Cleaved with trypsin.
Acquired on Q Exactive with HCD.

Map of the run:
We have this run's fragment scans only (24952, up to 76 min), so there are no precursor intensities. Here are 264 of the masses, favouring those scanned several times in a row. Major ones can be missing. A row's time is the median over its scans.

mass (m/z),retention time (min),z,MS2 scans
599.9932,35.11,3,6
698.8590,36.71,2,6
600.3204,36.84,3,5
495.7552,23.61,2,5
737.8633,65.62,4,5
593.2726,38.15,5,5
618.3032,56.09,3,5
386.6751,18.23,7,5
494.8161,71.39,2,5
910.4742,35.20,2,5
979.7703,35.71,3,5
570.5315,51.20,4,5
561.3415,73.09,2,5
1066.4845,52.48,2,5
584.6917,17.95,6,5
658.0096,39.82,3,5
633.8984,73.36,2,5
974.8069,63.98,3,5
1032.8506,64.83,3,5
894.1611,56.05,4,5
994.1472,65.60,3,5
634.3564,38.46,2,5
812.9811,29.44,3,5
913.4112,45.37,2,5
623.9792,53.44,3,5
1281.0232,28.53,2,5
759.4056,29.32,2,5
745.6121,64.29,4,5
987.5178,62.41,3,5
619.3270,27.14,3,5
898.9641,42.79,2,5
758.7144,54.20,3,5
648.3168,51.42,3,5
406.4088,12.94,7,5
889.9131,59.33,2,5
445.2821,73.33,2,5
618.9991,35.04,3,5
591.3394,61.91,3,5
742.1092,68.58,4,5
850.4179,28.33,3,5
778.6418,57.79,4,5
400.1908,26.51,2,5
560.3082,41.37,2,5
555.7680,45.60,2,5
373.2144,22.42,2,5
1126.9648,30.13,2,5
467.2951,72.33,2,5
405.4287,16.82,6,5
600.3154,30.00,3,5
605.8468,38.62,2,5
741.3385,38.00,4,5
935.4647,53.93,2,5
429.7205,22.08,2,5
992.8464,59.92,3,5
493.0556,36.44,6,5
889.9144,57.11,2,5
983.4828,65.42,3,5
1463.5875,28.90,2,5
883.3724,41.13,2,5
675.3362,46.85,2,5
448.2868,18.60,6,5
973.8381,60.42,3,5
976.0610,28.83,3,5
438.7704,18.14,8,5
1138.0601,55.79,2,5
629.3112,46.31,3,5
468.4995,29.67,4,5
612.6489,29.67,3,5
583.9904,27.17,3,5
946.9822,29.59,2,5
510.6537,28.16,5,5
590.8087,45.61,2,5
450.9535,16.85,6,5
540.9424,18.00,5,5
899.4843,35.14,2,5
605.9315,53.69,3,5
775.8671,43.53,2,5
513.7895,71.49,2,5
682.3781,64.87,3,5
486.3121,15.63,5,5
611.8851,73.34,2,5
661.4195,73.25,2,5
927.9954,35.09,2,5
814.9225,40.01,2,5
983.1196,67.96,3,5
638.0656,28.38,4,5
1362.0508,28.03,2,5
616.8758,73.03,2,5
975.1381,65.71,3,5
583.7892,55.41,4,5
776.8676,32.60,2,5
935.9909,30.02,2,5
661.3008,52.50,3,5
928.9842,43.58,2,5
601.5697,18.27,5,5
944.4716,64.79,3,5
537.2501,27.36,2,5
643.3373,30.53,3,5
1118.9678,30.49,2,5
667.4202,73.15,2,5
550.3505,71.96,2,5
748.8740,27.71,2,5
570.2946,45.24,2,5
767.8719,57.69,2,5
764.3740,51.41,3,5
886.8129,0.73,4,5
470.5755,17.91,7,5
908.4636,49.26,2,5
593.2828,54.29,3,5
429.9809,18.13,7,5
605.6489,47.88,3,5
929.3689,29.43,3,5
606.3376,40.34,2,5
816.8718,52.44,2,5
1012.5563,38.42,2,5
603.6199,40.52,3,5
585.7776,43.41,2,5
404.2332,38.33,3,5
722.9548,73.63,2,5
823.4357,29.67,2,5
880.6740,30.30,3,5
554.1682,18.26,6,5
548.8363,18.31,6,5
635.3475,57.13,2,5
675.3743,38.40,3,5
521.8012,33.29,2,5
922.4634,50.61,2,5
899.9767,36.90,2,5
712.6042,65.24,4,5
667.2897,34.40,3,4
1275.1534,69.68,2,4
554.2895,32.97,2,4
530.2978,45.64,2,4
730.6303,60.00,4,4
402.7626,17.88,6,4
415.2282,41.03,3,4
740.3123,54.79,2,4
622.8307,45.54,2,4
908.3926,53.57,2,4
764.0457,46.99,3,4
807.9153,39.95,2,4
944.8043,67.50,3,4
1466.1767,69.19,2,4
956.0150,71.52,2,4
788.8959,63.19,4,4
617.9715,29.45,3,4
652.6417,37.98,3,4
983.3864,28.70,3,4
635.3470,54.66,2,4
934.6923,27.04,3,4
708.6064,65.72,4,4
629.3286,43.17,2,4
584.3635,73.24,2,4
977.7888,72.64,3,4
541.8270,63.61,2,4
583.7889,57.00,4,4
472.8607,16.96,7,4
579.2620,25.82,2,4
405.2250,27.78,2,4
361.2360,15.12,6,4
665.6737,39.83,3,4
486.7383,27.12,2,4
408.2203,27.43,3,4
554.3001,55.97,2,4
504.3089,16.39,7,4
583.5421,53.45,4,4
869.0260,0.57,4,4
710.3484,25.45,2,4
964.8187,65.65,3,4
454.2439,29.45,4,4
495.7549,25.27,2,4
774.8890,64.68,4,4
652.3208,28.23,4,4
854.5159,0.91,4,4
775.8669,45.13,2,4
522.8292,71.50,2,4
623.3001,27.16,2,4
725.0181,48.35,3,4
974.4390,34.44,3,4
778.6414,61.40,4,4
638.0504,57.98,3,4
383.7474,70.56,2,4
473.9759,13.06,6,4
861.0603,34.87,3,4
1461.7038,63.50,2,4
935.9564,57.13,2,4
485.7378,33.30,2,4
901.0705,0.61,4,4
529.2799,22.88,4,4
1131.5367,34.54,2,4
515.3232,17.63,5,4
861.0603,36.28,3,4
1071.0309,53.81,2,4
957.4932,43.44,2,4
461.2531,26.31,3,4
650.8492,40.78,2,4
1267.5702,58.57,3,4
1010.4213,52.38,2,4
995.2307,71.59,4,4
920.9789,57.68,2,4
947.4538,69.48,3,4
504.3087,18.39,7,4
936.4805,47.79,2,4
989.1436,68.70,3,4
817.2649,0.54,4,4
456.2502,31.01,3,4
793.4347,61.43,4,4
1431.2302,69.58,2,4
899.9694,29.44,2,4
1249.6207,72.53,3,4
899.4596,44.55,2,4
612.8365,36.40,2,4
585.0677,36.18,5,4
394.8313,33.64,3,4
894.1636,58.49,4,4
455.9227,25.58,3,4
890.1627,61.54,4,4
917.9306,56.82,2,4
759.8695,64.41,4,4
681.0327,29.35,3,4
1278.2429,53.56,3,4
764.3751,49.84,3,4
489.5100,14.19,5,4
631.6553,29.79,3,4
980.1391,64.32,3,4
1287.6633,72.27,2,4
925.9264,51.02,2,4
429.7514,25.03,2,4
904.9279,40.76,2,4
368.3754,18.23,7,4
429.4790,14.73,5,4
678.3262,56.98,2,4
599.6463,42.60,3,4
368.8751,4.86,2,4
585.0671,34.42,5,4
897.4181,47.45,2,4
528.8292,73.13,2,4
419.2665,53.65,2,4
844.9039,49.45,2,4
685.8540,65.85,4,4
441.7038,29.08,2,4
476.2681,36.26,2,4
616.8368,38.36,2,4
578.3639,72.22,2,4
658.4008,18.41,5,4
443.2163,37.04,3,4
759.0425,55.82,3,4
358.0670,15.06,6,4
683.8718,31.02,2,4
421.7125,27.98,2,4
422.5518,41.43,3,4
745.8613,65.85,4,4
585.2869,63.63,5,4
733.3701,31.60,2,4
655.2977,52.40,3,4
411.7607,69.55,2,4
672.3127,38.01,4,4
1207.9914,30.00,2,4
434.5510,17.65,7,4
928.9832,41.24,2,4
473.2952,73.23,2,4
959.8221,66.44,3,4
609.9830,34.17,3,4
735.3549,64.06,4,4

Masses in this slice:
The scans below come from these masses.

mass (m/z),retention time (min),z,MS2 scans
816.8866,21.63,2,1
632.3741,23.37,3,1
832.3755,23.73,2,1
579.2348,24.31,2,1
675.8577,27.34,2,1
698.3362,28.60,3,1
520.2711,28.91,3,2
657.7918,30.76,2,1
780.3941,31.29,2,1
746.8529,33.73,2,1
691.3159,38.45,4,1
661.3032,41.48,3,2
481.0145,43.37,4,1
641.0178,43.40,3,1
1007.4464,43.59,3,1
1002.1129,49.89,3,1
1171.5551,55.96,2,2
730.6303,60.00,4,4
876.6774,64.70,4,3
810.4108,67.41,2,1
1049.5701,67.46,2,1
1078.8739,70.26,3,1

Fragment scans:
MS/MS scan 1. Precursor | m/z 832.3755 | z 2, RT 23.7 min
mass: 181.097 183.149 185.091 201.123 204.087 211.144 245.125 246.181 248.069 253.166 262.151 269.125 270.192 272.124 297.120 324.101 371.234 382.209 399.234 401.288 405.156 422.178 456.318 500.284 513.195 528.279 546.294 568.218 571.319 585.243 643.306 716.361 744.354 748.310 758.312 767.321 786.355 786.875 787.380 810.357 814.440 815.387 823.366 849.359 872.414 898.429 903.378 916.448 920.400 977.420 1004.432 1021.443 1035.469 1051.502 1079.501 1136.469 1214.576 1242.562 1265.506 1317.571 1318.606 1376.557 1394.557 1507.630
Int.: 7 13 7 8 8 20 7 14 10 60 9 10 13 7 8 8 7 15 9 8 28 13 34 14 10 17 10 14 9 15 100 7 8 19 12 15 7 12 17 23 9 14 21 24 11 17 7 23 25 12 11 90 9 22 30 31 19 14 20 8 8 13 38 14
Peptide candidates:
1. LREEDTATYYC[+57.0215]SR (0.99)
Assigned peaks:
b5: 643.31
y8: 1021.44
b2-NH3: 253.17
y11: 1394.56
y9: 1136.47
b9: 1079.50
y3-NH3: 405.16
y7: 920.40
y6: 849.36
a9: 1051.50
parent-H2O++: 823.37
y10: 1265.51
a10: 1214.58
y5: 748.31
b8-H2O: 898.43
b4: 528.28
y4: 585.24
b3-NH3: 382.21
y12-NH3++: 767.32
b7: 815.39
a4: 500.28
b10: 1242.56
y4-NH3: 568.22
b2: 270.19
y3: 422.18
y11-H2O: 1376.56
internal C[+57.0215]S: 248.07
y2: 262.15
b3: 399.23
b6: 744.35
internal YC[+57.0215]: 324.10
y2-NH3: 245.13
a6: 716.36

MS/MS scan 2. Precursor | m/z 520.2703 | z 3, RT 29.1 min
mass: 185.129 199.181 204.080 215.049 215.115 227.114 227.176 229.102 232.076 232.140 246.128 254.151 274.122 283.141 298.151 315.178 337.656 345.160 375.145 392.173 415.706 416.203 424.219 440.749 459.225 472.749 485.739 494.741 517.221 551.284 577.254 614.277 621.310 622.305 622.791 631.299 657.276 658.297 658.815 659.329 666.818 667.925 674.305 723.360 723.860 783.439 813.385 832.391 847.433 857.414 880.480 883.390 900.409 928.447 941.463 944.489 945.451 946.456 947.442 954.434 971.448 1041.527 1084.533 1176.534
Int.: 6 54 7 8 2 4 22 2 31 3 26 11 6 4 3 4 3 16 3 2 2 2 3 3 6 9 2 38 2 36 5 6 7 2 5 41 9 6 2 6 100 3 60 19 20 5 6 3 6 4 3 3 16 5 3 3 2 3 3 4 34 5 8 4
Peptide candidates:
1. LLAC[+57.0215]IASRPGQC[+57.0215]GR (0.99)
Assigned peaks:
y12++: 666.82
y6: 674.31
a2: 199.18
y11++: 631.30
y9++: 494.74
y10++: 551.28
y9-NH3: 971.45
internal AC[+57.0215]: 232.08
internal C[+57.0215]I-CO: 246.13
b2: 227.18
y13++ M+1: 723.86
y13++: 723.36
y8-NH3: 900.41
internal LAC[+57.0215]: 345.16
y6-NH3: 657.28
y10-NH3: 1084.53
internal AC[+57.0215]-CO: 204.08
y8++: 459.23
y7-NH3: 813.39
internal LA: 185.13
internal C[+57.0215]I: 274.12
y5: 577.25
y11-NH3++: 622.79
internal PGQ: 283.14
internal ASR: 315.18
y2: 232.14
y6++: 337.66
y3-NH3: 375.15
y7++: 415.71
y9-H2O++: 485.74
y2-NH3: 215.12
y3: 392.17

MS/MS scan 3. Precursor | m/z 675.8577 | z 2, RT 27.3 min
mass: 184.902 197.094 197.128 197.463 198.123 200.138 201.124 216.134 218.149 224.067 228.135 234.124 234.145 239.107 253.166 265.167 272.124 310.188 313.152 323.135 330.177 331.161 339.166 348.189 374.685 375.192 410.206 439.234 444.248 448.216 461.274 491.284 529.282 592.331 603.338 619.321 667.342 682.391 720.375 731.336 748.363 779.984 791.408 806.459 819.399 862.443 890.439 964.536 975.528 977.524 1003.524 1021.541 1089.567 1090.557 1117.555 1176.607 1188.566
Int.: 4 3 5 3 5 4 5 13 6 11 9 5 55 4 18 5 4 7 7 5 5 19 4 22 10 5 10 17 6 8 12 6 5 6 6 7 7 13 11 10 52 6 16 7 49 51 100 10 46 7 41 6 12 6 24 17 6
Peptide candidates:
1. [+57.0215]-LREYEAALNSK (0.40)
2. LRE[+57.0215]YEAALNSK (0.25)
Assigned peaks (top candidate):
b7: 890.44
y2: 234.15
b5: 748.36
a7: 862.44
b6: 819.40
a8: 975.53
b8: 1003.52
b9: 1117.56
y3: 348.19
y3-NH3: 331.16
b3-NH3: 439.23
a6: 791.41
y2-H2O: 216.13
a9: 1089.57
y4: 461.27
b5++: 374.69
b6++: 410.21
b5-NH3: 731.34
internal LN: 228.14
b2-NH3: 310.19
parent-NH3++: 667.34
b4: 619.32
y4-NH3: 444.25
y3-H2O: 330.18
internal LN-CO: 200.14
internal EAA: 272.12

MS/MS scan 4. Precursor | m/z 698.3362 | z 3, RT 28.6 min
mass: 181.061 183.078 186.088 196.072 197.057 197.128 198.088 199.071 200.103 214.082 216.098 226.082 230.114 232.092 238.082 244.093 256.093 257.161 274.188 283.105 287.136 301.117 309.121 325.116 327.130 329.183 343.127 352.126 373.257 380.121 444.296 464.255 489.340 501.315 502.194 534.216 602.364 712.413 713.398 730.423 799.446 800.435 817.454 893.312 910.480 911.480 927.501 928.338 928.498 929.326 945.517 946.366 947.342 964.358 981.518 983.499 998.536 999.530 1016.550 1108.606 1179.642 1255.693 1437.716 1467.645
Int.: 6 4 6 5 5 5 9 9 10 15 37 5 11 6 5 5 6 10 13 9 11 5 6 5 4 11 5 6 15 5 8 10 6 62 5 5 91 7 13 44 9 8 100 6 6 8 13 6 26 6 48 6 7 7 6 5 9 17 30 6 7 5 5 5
Peptide candidates:
1. GSSSSGANGDGSLAQSQTGAVVR (0.99)
Assigned peaks:
y8: 817.45
y6: 602.36
y5: 501.32
y9: 945.52
y7: 730.42
internal QS: 216.10
y10: 1016.55
y10-NH3: 999.53
b3-H2O: 214.08
y3: 373.26
y9-H2O: 927.50
y7-NH3: 713.40
y2: 274.19
internal AQS: 287.14
internal QT: 230.11
internal GSLA: 329.18
y9-H2O++: 464.26
internal AQ: 200.10
y2-NH3: 257.16
internal QS-H2O: 198.09
y8-H2O: 799.45
y10-H2O: 998.54
y4: 444.30
y8-NH3: 800.44
b12-NH3: 947.34
y7-H2O: 712.41
b12: 964.36
internal AN: 186.09
b3: 232.09
b7: 534.22
b4-H2O: 301.12

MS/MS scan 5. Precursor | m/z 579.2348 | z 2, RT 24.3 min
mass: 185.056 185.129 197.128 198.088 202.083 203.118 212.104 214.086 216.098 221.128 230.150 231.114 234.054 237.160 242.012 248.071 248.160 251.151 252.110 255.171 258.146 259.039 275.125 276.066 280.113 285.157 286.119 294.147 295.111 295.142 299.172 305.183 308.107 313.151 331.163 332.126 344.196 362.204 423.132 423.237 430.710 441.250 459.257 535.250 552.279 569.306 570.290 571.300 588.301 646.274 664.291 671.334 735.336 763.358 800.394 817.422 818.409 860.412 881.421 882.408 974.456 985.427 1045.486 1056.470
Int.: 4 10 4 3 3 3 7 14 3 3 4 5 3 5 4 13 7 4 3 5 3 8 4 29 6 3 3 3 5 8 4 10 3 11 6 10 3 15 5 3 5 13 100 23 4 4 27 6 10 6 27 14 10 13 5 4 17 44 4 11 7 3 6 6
Peptide candidates:
1. DC[+57.0215]FM[+15.9949]Q[+0.9840]PGGTK (0.99)
Assigned peaks:
y5: 459.26
b2: 276.07
y6-H2O: 570.29
y8-CH4SO: 818.41
y4: 362.20
y7-CH4SO: 671.33
y5-H2O: 441.25
a2: 248.07
y8: 882.41
internal PGGT: 313.15
y7: 735.34
y3: 305.18
y6: 588.30
internal PGG: 212.10
y2: 248.16
internal C[+57.0215]F-CO: 280.11
b3: 423.13
internal FM[+15.9949]: 295.11
y2-H2O: 230.15
internal GGT: 216.10
y4-H2O: 344.20
internal GGT-H2O: 198.09
y5-H2O++: 221.13
internal C[+57.0215]F: 308.11

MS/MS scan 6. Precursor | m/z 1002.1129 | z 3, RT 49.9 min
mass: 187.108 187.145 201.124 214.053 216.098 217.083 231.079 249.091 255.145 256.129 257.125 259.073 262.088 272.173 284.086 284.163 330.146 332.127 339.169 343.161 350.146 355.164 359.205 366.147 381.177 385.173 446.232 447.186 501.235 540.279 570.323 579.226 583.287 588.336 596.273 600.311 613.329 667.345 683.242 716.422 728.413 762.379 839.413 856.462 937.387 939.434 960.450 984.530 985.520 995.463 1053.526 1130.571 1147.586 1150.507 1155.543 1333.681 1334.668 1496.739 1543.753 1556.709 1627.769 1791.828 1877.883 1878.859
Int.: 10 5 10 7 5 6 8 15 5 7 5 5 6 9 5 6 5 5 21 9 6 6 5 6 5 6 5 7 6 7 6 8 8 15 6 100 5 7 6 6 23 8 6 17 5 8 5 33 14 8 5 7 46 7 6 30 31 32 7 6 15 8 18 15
Peptide candidates:
1. VTM[+15.9949]TC[+57.0215]SASSSVSYMYWYQQKPGSSPR (0.99)
Assigned peaks:
y6: 600.31
y10: 1147.59
y9: 984.53
y12: 1496.74
y11: 1333.68
y7: 728.41
y15: 1877.88
y8: 856.46
y13: 1627.77
internal TM[+15.9949]: 249.09
internal SV: 187.11
b2: 201.12
y2: 272.17
y15++: 939.43
y6-NH3: 583.29
internal TM[+15.9949]-H2O: 231.08
b12-CH4SO: 1150.51
y11++: 667.35
y10-NH3: 1130.57
internal TC[+57.0215]: 262.09
b3-CH4SO: 284.16
y2-NH3: 255.15
y3: 359.21
y4: 446.23
internal QQ: 257.13
b3-H2O: 330.15

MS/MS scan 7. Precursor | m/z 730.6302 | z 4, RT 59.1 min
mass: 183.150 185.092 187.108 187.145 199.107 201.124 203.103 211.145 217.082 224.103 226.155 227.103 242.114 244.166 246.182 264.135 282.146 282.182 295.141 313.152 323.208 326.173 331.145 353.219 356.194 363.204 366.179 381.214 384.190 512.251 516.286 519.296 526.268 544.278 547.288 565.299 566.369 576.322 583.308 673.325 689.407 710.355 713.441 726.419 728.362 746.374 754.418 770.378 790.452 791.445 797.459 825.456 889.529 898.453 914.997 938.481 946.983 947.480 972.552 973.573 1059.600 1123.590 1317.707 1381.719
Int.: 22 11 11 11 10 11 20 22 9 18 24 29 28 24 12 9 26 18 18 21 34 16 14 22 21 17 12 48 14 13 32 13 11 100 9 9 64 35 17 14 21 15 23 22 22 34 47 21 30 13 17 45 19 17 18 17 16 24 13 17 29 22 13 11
Peptide candidates: no reliable match

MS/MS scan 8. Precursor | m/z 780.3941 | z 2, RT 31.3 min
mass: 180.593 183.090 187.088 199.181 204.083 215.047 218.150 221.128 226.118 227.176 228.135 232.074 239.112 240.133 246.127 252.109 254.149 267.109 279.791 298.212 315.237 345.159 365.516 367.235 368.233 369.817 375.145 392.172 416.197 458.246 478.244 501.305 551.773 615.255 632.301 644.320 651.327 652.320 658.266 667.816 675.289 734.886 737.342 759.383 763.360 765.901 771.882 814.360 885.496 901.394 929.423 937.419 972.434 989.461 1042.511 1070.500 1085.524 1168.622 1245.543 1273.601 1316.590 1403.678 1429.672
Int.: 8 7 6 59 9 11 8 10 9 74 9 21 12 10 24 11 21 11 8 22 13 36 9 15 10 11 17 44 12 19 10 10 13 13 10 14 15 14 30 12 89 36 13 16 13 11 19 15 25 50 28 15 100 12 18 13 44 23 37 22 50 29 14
Against scan 2, this peptide measures about 0.98 Da heavier. The peaks in common include scan 2's b2 and y3. Moved by the same mass, divided by the ion's charge: that scan's y6 to 675.29, y7++ to 416.20, y10++ to 551.77.
Peptide candidates:
1. LLAC[+57.0215]IASRPGQ[+0.9840]C[+57.0215]GR (0.98)
Assigned peaks:
y9-NH3: 972.43
y6: 675.29
b2: 227.18
a2: 199.18
y12-NH3: 1316.59
y8-NH3: 901.39
y3: 392.17
y10-NH3: 1085.52
y11-NH3: 1245.54
internal LAC[+57.0215]: 345.16
y6-NH3: 658.27
b8: 885.50
b11: 1168.62
b3: 298.21
internal AC[+57.0215]: 232.07
parent-NH3++: 771.88
b4: 458.25
y3-NH3: 375.15
y7-NH3: 814.36
y13-NH3: 1429.67
y10++: 551.77
y7++: 416.20
y9: 989.46

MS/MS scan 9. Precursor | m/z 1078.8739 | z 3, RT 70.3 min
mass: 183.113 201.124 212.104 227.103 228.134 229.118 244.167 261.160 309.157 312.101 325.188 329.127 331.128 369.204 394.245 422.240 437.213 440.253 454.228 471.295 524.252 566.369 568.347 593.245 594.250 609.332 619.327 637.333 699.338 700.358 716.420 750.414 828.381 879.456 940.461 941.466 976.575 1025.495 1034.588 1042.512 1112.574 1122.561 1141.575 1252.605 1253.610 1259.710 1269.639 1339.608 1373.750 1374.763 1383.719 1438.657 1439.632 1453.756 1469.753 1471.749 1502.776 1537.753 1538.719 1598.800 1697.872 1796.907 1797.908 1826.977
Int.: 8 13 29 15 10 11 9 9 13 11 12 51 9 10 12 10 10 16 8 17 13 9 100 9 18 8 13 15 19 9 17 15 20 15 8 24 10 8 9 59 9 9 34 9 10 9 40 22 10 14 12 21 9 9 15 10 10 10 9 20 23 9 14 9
Peptide candidates:
1. GIEHSLIEENC[+57.0215]GVVVESIQVTLEC[+57.0215]GLGHR (0.99)
Assigned peaks:
y9: 1042.51
y11: 1269.64
y10: 1141.58
y8: 941.47
y15: 1697.87
b12: 1339.61
b13: 1438.66
y14: 1598.80
y7: 828.38
y6: 699.34
b6: 637.33
b7: 750.41
b8: 879.46
y13: 1469.75
y16 M+1: 1797.91
internal SL: 201.12
b5: 524.25
b6-H2O: 619.33
internal VE: 229.12
b14: 1537.75
y11-NH3 M+1: 1253.61
internal QV: 228.13
y3: 369.20
b4: 437.21
y11-NH3: 1252.61
b10: 1122.56
y16: 1796.91
y9-NH3: 1025.50
internal SL-H2O: 183.11

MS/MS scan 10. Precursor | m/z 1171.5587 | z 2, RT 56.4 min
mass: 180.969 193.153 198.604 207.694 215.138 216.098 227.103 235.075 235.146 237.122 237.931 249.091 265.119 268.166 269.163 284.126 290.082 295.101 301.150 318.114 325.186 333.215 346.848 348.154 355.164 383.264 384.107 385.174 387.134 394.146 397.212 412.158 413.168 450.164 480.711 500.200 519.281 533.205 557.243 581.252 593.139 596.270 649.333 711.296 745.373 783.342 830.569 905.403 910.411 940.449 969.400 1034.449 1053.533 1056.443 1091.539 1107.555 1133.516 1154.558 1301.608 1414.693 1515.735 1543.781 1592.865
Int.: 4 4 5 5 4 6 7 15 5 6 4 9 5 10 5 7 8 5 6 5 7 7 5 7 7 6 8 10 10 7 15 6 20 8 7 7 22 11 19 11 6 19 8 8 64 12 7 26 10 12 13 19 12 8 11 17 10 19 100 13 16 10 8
Peptide candidates:
1. YTM[+15.9949]SSQLTLPAVEC[+57.0215]PEGESVK (0.90)
Assigned peaks:
y12: 1301.61
y7: 745.37
y8: 905.40
y5: 519.28
internal PEGE: 413.17
y9: 1034.45
internal PAVEC[+57.0215]: 557.24
y14: 1515.74
internal PAVE: 397.21
internal M[+15.9949]S: 235.08
y13: 1414.69
y10: 1133.52
internal EC[+57.0215]P: 387.13
b8-H2O: 910.41
internal PAV: 268.17
internal TM[+15.9949]: 249.09
internal EC[+57.0215]: 290.08
internal M[+15.9949]SSQ: 450.16
b3-H2O: 394.15
internal PE: 227.10
internal PEGES: 500.20
internal PEG: 284.13
y3: 333.22
b3-CH4SO: 348.15
internal SQ: 216.10
b3: 412.16
a2: 237.12
b2: 265.12
internal LT: 215.14

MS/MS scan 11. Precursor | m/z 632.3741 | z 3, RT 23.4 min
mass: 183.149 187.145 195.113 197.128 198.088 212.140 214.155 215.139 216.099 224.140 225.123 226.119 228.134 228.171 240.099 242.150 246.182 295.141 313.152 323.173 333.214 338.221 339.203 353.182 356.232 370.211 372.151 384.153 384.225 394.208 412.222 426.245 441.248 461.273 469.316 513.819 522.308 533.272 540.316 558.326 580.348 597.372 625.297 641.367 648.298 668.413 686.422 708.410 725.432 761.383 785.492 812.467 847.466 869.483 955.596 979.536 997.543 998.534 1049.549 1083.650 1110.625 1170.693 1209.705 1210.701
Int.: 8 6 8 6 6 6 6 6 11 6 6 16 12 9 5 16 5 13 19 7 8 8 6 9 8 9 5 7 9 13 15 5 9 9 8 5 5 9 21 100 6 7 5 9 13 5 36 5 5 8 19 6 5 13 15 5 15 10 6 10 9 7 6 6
Peptide candidates:
1. THAIK[+14.0157]FVEGLIVTLSPR (0.15)
2. THAIKFVE[+14.0157]GLIVTLSPR (0.10)
Assigned peaks (top candidate):
y7: 785.49
y9: 955.60
b9: 997.54
y4-NH3++: 228.13
b10: 1110.63
b15++: 812.47
b9-H2O: 979.54

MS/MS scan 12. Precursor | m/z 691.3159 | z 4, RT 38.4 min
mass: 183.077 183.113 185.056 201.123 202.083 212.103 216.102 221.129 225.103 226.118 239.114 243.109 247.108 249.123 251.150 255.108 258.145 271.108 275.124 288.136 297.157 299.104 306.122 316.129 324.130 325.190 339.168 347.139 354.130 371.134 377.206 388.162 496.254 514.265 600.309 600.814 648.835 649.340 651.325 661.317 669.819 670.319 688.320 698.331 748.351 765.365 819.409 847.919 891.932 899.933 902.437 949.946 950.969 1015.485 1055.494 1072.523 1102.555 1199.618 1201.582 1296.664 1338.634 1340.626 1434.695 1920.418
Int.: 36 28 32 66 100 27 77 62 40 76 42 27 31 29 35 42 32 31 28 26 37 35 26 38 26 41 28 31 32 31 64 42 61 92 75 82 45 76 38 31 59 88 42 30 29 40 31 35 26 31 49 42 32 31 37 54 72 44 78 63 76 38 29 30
Peptide candidates:
1. WQ[+0.9840]QGN[+0.9840]TFTC[+57.0215]SVLHEGLHNHHTEK (0.55)
2. WQ[+0.9840]Q[+0.9840]GNTFTC[+57.0215]SVLHEGLHNHHTEK (0.30)
3. WQ[+0.9840]QGNTFTC[+57.0215]SVLHEGLHNHHTEK as its M+1 isotope (0.10)
Assigned peaks (top candidate):
y4: 514.27
y11++ M+1: 670.32
y10: 1201.58
y11: 1338.63
y3: 377.21
y4-H2O: 496.25
y11++: 669.82
y9: 1072.52
y7: 902.44
y16++: 949.95
y6: 765.37
b2: 316.13
y5: 651.33
y9-NH3: 1055.49
b2-NH3: 299.10
y2-H2O: 258.15
y14++: 819.41
internal C[+57.0215]SV: 347.14
y11-NH3++: 661.32
y6-NH3: 748.35
y4-NH3++: 249.12
y12-NH3: 1434.70
y8+++: 339.17
internal HEG: 324.13
internal HEG-H2O: 306.12
a2: 288.14

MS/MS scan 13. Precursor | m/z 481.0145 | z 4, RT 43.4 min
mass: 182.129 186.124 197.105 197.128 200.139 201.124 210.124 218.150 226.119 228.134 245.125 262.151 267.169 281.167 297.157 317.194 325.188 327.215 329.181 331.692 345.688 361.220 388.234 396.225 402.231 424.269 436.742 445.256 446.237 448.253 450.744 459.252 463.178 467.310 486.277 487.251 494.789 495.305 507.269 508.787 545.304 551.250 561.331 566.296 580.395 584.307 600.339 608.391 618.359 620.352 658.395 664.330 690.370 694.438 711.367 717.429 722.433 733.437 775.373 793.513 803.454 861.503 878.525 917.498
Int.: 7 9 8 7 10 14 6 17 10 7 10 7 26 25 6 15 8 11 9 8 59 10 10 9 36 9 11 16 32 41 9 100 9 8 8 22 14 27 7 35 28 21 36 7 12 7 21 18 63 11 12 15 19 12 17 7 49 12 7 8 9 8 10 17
Peptide candidates:
1. GRPLHELNVLQLGM[+15.9949]EAK (0.99)
Assigned peaks:
b8++: 459.25
b6++: 345.69
b5: 561.33
b7++: 402.23
b9++: 508.79
b5++: 281.17
y5-CH4SO: 487.25
y5: 551.25
y6-CH4SO: 600.34
b6: 690.37
y2: 218.15
b8: 917.50
y6: 664.33
y2-NH3: 201.12
b11-H2O++: 620.35
y2-H2O: 200.14
b7: 803.45
y3-H2O: 329.18
b4: 424.27
b8-NH3++: 450.74
b2-NH3: 197.11
y7-NH3: 775.37
internal LN: 228.13

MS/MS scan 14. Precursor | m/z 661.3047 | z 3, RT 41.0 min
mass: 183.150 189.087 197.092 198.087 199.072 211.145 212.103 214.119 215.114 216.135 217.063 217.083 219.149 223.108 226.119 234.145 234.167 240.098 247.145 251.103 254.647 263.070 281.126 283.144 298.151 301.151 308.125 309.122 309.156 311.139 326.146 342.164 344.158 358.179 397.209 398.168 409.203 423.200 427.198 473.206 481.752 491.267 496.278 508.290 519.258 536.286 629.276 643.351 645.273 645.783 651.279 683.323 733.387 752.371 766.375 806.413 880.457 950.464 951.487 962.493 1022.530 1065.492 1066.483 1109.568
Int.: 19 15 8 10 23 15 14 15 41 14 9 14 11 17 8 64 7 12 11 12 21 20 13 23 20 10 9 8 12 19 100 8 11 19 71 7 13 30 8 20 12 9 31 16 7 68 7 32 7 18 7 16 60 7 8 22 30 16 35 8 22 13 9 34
Peptide candidates:
1. NTQPIM[+15.9949]DTDGSYFVYSK (0.65)
2. NTQPIM[+15.9949]NTN[+0.9840]GSYFVYSK as its M+1 isotope (0.15)
3. NTQPIM[+15.9949]N[+0.9840]TN[+0.9840]GSYFVYSK (0.05)
Assigned peaks (top candidate):
b3-H2O: 326.15
y3: 397.21
b5-H2O: 536.29
y2: 234.15
y5: 643.35
y4: 496.28
b4-H2O: 423.20
b2-NH3: 199.07
internal YF-CO: 283.14
y6: 806.41
internal M[+15.9949]D: 263.07
internal PIM[+15.9949]D: 473.21
internal PIM[+15.9949]: 358.18
internal PI-CO: 183.15
internal YF: 311.14
internal SY-CO: 223.11
y8: 950.46
b6-H2O: 683.32
internal DT-CO: 189.09
internal PI: 211.15
internal DT: 217.08
y2-H2O: 216.14
y9: 1065.49
internal SY: 251.10
b3: 344.16
internal FV-CO: 219.15
internal FV: 247.15
b2-H2O: 198.09
internal GSY: 308.13
internal QP: 226.12

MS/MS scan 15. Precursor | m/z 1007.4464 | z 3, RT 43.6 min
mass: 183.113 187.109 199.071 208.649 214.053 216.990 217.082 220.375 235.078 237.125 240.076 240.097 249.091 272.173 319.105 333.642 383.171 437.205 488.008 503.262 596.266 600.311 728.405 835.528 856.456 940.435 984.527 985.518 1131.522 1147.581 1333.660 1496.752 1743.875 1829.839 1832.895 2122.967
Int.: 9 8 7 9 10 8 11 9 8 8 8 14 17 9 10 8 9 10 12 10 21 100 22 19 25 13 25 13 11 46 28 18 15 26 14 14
Against scan 6, the neutral mass is about 16.00 Da heavier. The peaks in common include that scan's y2, y6, y7, y8, y9, y10, y11 and y12.
Peptide candidates:
1. VTM[+15.9949]TC[+57.0215]SASSSVSYM[+15.9949]YWYQQKPGSSPR (0.90)
Assigned peaks:
y6: 600.31
y10: 1147.58
y11: 1333.66
y9: 984.53
y8: 856.46
y7: 728.41
y12: 1496.75
internal TM[+15.9949]: 249.09
internal C[+57.0215]SA: 319.11
y5: 503.26
internal SVSY: 437.21
b2-H2O: 183.11
y2: 272.17
internal SV: 187.11

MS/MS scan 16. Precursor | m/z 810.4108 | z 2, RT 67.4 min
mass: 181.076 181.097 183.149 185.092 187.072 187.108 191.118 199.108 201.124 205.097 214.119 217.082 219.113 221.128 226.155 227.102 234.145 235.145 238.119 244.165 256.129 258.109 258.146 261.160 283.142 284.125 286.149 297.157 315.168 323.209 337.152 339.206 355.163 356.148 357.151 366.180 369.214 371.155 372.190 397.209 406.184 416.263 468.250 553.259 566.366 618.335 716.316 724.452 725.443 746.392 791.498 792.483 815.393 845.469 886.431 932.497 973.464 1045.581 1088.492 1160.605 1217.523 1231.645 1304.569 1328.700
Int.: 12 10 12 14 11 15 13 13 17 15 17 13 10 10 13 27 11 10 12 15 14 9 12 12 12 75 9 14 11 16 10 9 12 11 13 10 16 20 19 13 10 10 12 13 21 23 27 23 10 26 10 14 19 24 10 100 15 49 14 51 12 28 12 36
Peptide candidates:
1. GFSPADISVQW[+15.9949]LQR (0.90)
Assigned peaks:
y7: 932.50
internal PAD: 284.13
y9: 1160.61
y8: 1045.58
y11: 1328.70
y10: 1231.65
y5: 746.39
y6: 845.47
y4: 618.34
internal SPAD: 371.16
b2: 205.10
internal SPA: 256.13
internal SVQ-H2O: 297.16
internal PADI: 397.21
internal SPA-H2O: 238.12
internal SVQ: 315.17
y3: 416.26
y2-NH3: 286.15

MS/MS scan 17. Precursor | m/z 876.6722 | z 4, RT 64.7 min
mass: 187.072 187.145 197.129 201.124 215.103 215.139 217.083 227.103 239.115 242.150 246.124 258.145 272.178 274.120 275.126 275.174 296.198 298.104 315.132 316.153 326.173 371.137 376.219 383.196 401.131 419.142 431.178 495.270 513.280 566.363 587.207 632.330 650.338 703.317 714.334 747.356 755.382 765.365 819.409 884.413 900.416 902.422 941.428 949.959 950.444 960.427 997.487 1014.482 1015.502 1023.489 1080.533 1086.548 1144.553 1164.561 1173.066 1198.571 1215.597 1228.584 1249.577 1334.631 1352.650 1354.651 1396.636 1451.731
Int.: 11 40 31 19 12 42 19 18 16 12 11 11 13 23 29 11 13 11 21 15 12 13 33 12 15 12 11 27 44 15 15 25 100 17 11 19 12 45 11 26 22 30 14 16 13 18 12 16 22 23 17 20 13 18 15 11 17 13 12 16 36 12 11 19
Peptide candidates:
1. LTVDTDSWLQGEIFTC[+57.0215]SVVHEALHN[+0.9840]HHTQK (0.98)
Assigned peaks:
y5: 650.34
y6: 765.37
y4: 513.28
b2: 215.14
a2: 187.15
y11: 1352.65
y3: 376.22
b2-H2O: 197.13
y7: 902.42
internal HH: 275.13
y4-H2O: 495.27
y7-H2O: 884.41
y5-H2O: 632.33
y17++: 1023.49
internal SW: 274.12
b8-H2O: 900.42
y8: 1015.50
internal QGE: 315.13
y9: 1086.55
internal DT: 217.08
y12: 1451.73
y6-H2O: 747.36
internal TV: 201.12
y20-NH3++: 1164.56
y10: 1215.60
y11-H2O: 1334.63
internal HT: 239.12
y16++: 949.96
y17-H2O++: 1014.48
y20++: 1173.07
internal TVD: 316.15
y16-NH3++: 941.43
b3-H2O: 296.20
y21-NH3++: 1228.58
y19++: 1144.55
internal LQ: 242.15
y8-H2O: 997.49
internal VD: 215.10
internal DTDS: 419.14
internal SW-CO: 246.12
internal GE: 187.07
b7-H2O: 714.33
y14++: 819.41
y2: 275.17
b11-H2O: 1198.57
y2-NH3: 258.15
internal VDTD: 431.18

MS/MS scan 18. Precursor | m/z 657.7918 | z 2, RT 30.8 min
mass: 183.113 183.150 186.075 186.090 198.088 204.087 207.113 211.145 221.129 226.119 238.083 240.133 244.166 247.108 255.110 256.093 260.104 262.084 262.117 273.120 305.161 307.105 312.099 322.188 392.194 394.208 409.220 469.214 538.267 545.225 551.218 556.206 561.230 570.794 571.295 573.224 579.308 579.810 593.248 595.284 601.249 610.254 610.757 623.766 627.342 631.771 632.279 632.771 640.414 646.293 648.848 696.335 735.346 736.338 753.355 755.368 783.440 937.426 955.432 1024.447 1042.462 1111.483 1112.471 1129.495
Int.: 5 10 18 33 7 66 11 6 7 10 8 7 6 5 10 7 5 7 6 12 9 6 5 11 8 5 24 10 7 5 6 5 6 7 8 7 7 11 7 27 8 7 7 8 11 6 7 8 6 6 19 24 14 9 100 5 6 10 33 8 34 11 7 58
Peptide candidates:
1. GQSSW[+15.9949]GTGESFR (0.90)
Assigned peaks:
y7: 753.36
y10: 1129.50
y9: 1042.46
y8: 955.43
b2: 186.09
y5: 595.28
y3: 409.22
y6: 696.34
y7-H2O: 735.35
b3: 273.12
y10-H2O: 1111.48
y2: 322.19
y8-H2O++: 469.21
b3-H2O: 255.11
y8-H2O: 937.43
y7-NH3: 736.34
y2-NH3: 305.16
y3-NH3: 392.19
y9-H2O: 1024.45
b3-NH3: 256.09
y4: 538.27
y10-NH3: 1112.47
internal W[+15.9949]G: 260.10

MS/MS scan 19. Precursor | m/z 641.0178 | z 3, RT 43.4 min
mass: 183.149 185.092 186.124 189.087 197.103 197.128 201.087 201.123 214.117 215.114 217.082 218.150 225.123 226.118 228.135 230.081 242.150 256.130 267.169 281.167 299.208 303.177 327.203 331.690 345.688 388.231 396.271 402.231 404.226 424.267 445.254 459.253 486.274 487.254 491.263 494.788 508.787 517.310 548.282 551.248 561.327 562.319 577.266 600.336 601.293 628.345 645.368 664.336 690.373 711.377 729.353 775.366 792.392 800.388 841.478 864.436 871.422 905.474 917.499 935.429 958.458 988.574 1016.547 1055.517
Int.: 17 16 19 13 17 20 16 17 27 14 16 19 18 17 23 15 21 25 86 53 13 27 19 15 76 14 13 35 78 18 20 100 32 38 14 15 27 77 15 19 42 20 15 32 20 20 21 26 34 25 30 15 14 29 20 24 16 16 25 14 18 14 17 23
The same neutral mass as scan 13, at another charge and at about the same time. Recurring here: that scan's b6++, b7++, b8, b8++, b9++, y2, y5 and y6.
Peptide candidates:
1. GRPLHELNVLQLGM[+15.9949]EAK (0.99)
Assigned peaks:
b8++: 459.25
b6++: 345.69
b5++: 281.17
b5: 561.33
y5-CH4SO: 487.25
b7++: 402.23
b6: 690.37
y6-CH4SO: 600.34
b9++: 508.79
y6: 664.34
b8: 917.50
y8-CH4SO: 841.48
internal LNV: 327.20
y2: 218.15
y5: 551.25
b4: 424.27
y2-NH3: 201.12
b2-NH3: 197.10
y8: 905.47
y7-NH3: 775.37
y7: 792.39
a4: 396.27

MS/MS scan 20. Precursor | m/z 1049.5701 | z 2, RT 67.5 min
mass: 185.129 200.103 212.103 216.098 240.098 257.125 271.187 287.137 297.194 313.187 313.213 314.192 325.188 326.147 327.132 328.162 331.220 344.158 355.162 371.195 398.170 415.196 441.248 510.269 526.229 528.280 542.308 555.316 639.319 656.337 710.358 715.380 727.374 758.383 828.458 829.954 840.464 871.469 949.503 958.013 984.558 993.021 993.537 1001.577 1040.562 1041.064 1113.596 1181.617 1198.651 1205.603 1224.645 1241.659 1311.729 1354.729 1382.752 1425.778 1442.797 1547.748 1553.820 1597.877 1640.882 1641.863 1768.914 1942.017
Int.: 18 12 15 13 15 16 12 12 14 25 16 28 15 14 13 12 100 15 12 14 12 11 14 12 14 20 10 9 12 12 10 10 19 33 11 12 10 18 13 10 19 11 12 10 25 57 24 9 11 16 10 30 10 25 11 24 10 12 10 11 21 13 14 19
Peptide candidates:
1. LAQQSQALQELISELDRR (0.99)
Assigned peaks:
y2: 331.22
parent-H2O++ M+1: 1041.06
y6-NH3: 758.38
y10-NH3: 1241.66
y2-NH3: 314.19
parent-H2O++: 1040.56
y11-NH3: 1354.73
b3: 313.19
y9-NH3: 1113.60
y12-NH3: 1425.78
b5: 528.28
b7: 727.37
y7-NH3: 871.47
b2: 185.13
internal QQ: 257.13
internal QQS: 344.16
b4: 441.25
internal QQS-H2O: 326.15
internal LQE: 371.20
y15-NH3: 1768.91
internal QS: 216.10
internal AQ: 200.10
internal SQA: 287.14
b5-H2O: 510.27
b6: 656.34
internal AQQ: 328.16
y17++: 993.02
internal AQQS: 415.20
y4-NH3: 542.31
b8: 840.46
y12: 1442.80
y8: 1001.58
y13-NH3: 1553.82

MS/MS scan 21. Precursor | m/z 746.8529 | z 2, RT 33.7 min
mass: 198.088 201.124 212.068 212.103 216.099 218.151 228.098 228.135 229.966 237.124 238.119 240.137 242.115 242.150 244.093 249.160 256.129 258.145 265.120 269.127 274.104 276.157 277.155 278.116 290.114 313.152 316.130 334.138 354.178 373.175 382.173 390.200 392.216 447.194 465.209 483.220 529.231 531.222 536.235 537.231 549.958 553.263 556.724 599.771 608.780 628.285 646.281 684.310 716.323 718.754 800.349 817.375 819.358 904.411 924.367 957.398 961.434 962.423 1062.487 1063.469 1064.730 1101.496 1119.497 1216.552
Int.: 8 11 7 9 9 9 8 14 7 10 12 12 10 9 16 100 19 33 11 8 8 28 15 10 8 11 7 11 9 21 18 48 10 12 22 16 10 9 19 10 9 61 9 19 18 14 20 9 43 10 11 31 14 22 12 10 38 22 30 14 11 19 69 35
Peptide candidates:
1. IYPGTGSTYYNEK (0.99)
Assigned peaks:
a2: 249.16
y10: 1119.50
y4: 553.26
y3: 390.20
y5: 716.32
y8: 961.43
y11: 1216.55
y2-H2O: 258.15
y6: 817.38
y9: 1062.49
y2: 276.16
y7: 904.41
y3-NH3: 373.18
y10-H2O: 1101.50
internal PGT: 256.13
y4-NH3: 536.24
y11-H2O++: 599.77
y11++: 608.78
internal NE: 244.09
b2: 277.16
internal PGT-H2O: 238.12
y6-NH3: 800.35
internal TY: 265.12
internal PGTG: 313.15
internal YN: 278.12
internal TY-CO: 237.12
internal GTG: 216.10
internal GTG-H2O: 198.09

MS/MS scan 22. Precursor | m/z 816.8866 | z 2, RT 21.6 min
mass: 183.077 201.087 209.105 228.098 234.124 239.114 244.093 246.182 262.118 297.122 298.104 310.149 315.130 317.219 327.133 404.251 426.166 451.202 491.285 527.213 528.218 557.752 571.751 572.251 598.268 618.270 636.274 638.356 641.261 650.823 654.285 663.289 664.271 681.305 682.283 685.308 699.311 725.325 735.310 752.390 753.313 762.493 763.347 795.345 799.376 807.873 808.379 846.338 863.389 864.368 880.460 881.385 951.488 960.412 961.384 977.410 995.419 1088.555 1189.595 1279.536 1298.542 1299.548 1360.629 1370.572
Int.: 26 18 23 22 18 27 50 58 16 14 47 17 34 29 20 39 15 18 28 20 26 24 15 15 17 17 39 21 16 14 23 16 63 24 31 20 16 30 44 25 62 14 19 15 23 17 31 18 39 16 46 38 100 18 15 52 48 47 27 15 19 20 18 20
Peptide candidates:
1. EADQTHAQNFSSAVK (0.99)
Assigned peaks:
y9: 951.49
b6-H2O: 664.27
b7: 753.31
y2: 246.18
b9-H2O: 977.41
internal DQ: 244.09
b9: 995.42
b3-H2O: 298.10
y10: 1088.56
y8: 880.46
b7-H2O: 735.31
y4: 404.25
b8: 881.39
internal ADQ: 315.13
b6: 682.28
parent-NH3++: 808.38
a7: 725.33
y3: 317.22
y5: 491.29
y11: 1189.60
internal TH: 239.11
b2-H2O: 183.08
y7: 752.39
a6: 654.29
internal HA: 209.11
y6: 638.36
b5-H2O: 527.21
b13-NH3: 1370.57
b12-NH3: 1299.55
b12-H2O: 1298.54
b2: 201.09
internal NF-CO: 234.12
internal THA: 310.15
parent-H2O++: 807.87
internal NF: 262.12
b10++ M+1: 572.25
b10++: 571.75
b4-H2O: 426.17
y12-NH3++: 650.82

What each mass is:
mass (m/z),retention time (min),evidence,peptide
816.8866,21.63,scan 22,EADQTHAQNFSSAVK
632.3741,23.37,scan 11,THAIK[+14.0157]FVEGLIVTLSPR (only a guess)
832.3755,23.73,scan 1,LREEDTATYYC[+57.0215]SR
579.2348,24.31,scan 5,DC[+57.0215]FM[+15.9949]Q[+0.9840]PGGTK
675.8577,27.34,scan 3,[+57.0215]-LREYEAALNSK (only a guess)
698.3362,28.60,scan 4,GSSSSGANGDGSLAQSQTGAVVR
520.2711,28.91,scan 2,LLAC[+57.0215]IASRPGQC[+57.0215]GR
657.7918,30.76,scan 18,GQSSW[+15.9949]GTGESFR
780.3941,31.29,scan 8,LLAC[+57.0215]IASRPGQ[+0.9840]C[+57.0215]GR
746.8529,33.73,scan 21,IYPGTGSTYYNEK
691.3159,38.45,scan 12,WQ[+0.9840]QGN[+0.9840]TFTC[+57.0215]SVLHEGLHNHHTEK (modification uncertain)
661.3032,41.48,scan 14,NTQPIM[+15.9949]DTDGSYFVYSK (uncertain)
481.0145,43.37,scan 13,GRPLHELNVLQLGM[+15.9949]EAK
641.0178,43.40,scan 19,GRPLHELNVLQLGM[+15.9949]EAK
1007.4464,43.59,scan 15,VTM[+15.9949]TC[+57.0215]SASSSVSYM[+15.9949]YWYQQKPGSSPR
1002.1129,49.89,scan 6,VTM[+15.9949]TC[+57.0215]SASSSVSYMYWYQQKPGSSPR
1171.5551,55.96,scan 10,YTM[+15.9949]SSQLTLPAVEC[+57.0215]PEGESVK
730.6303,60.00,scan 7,unknown
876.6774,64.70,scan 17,LTVDTDSWLQGEIFTC[+57.0215]SVVHEALHN[+0.9840]HHTQK
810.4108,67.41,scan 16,GFSPADISVQW[+15.9949]LQR
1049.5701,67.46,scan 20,LAQQSQALQELISELDRR
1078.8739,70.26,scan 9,GIEHSLIEENC[+57.0215]GVVVESIQVTLEC[+57.0215]GLGHR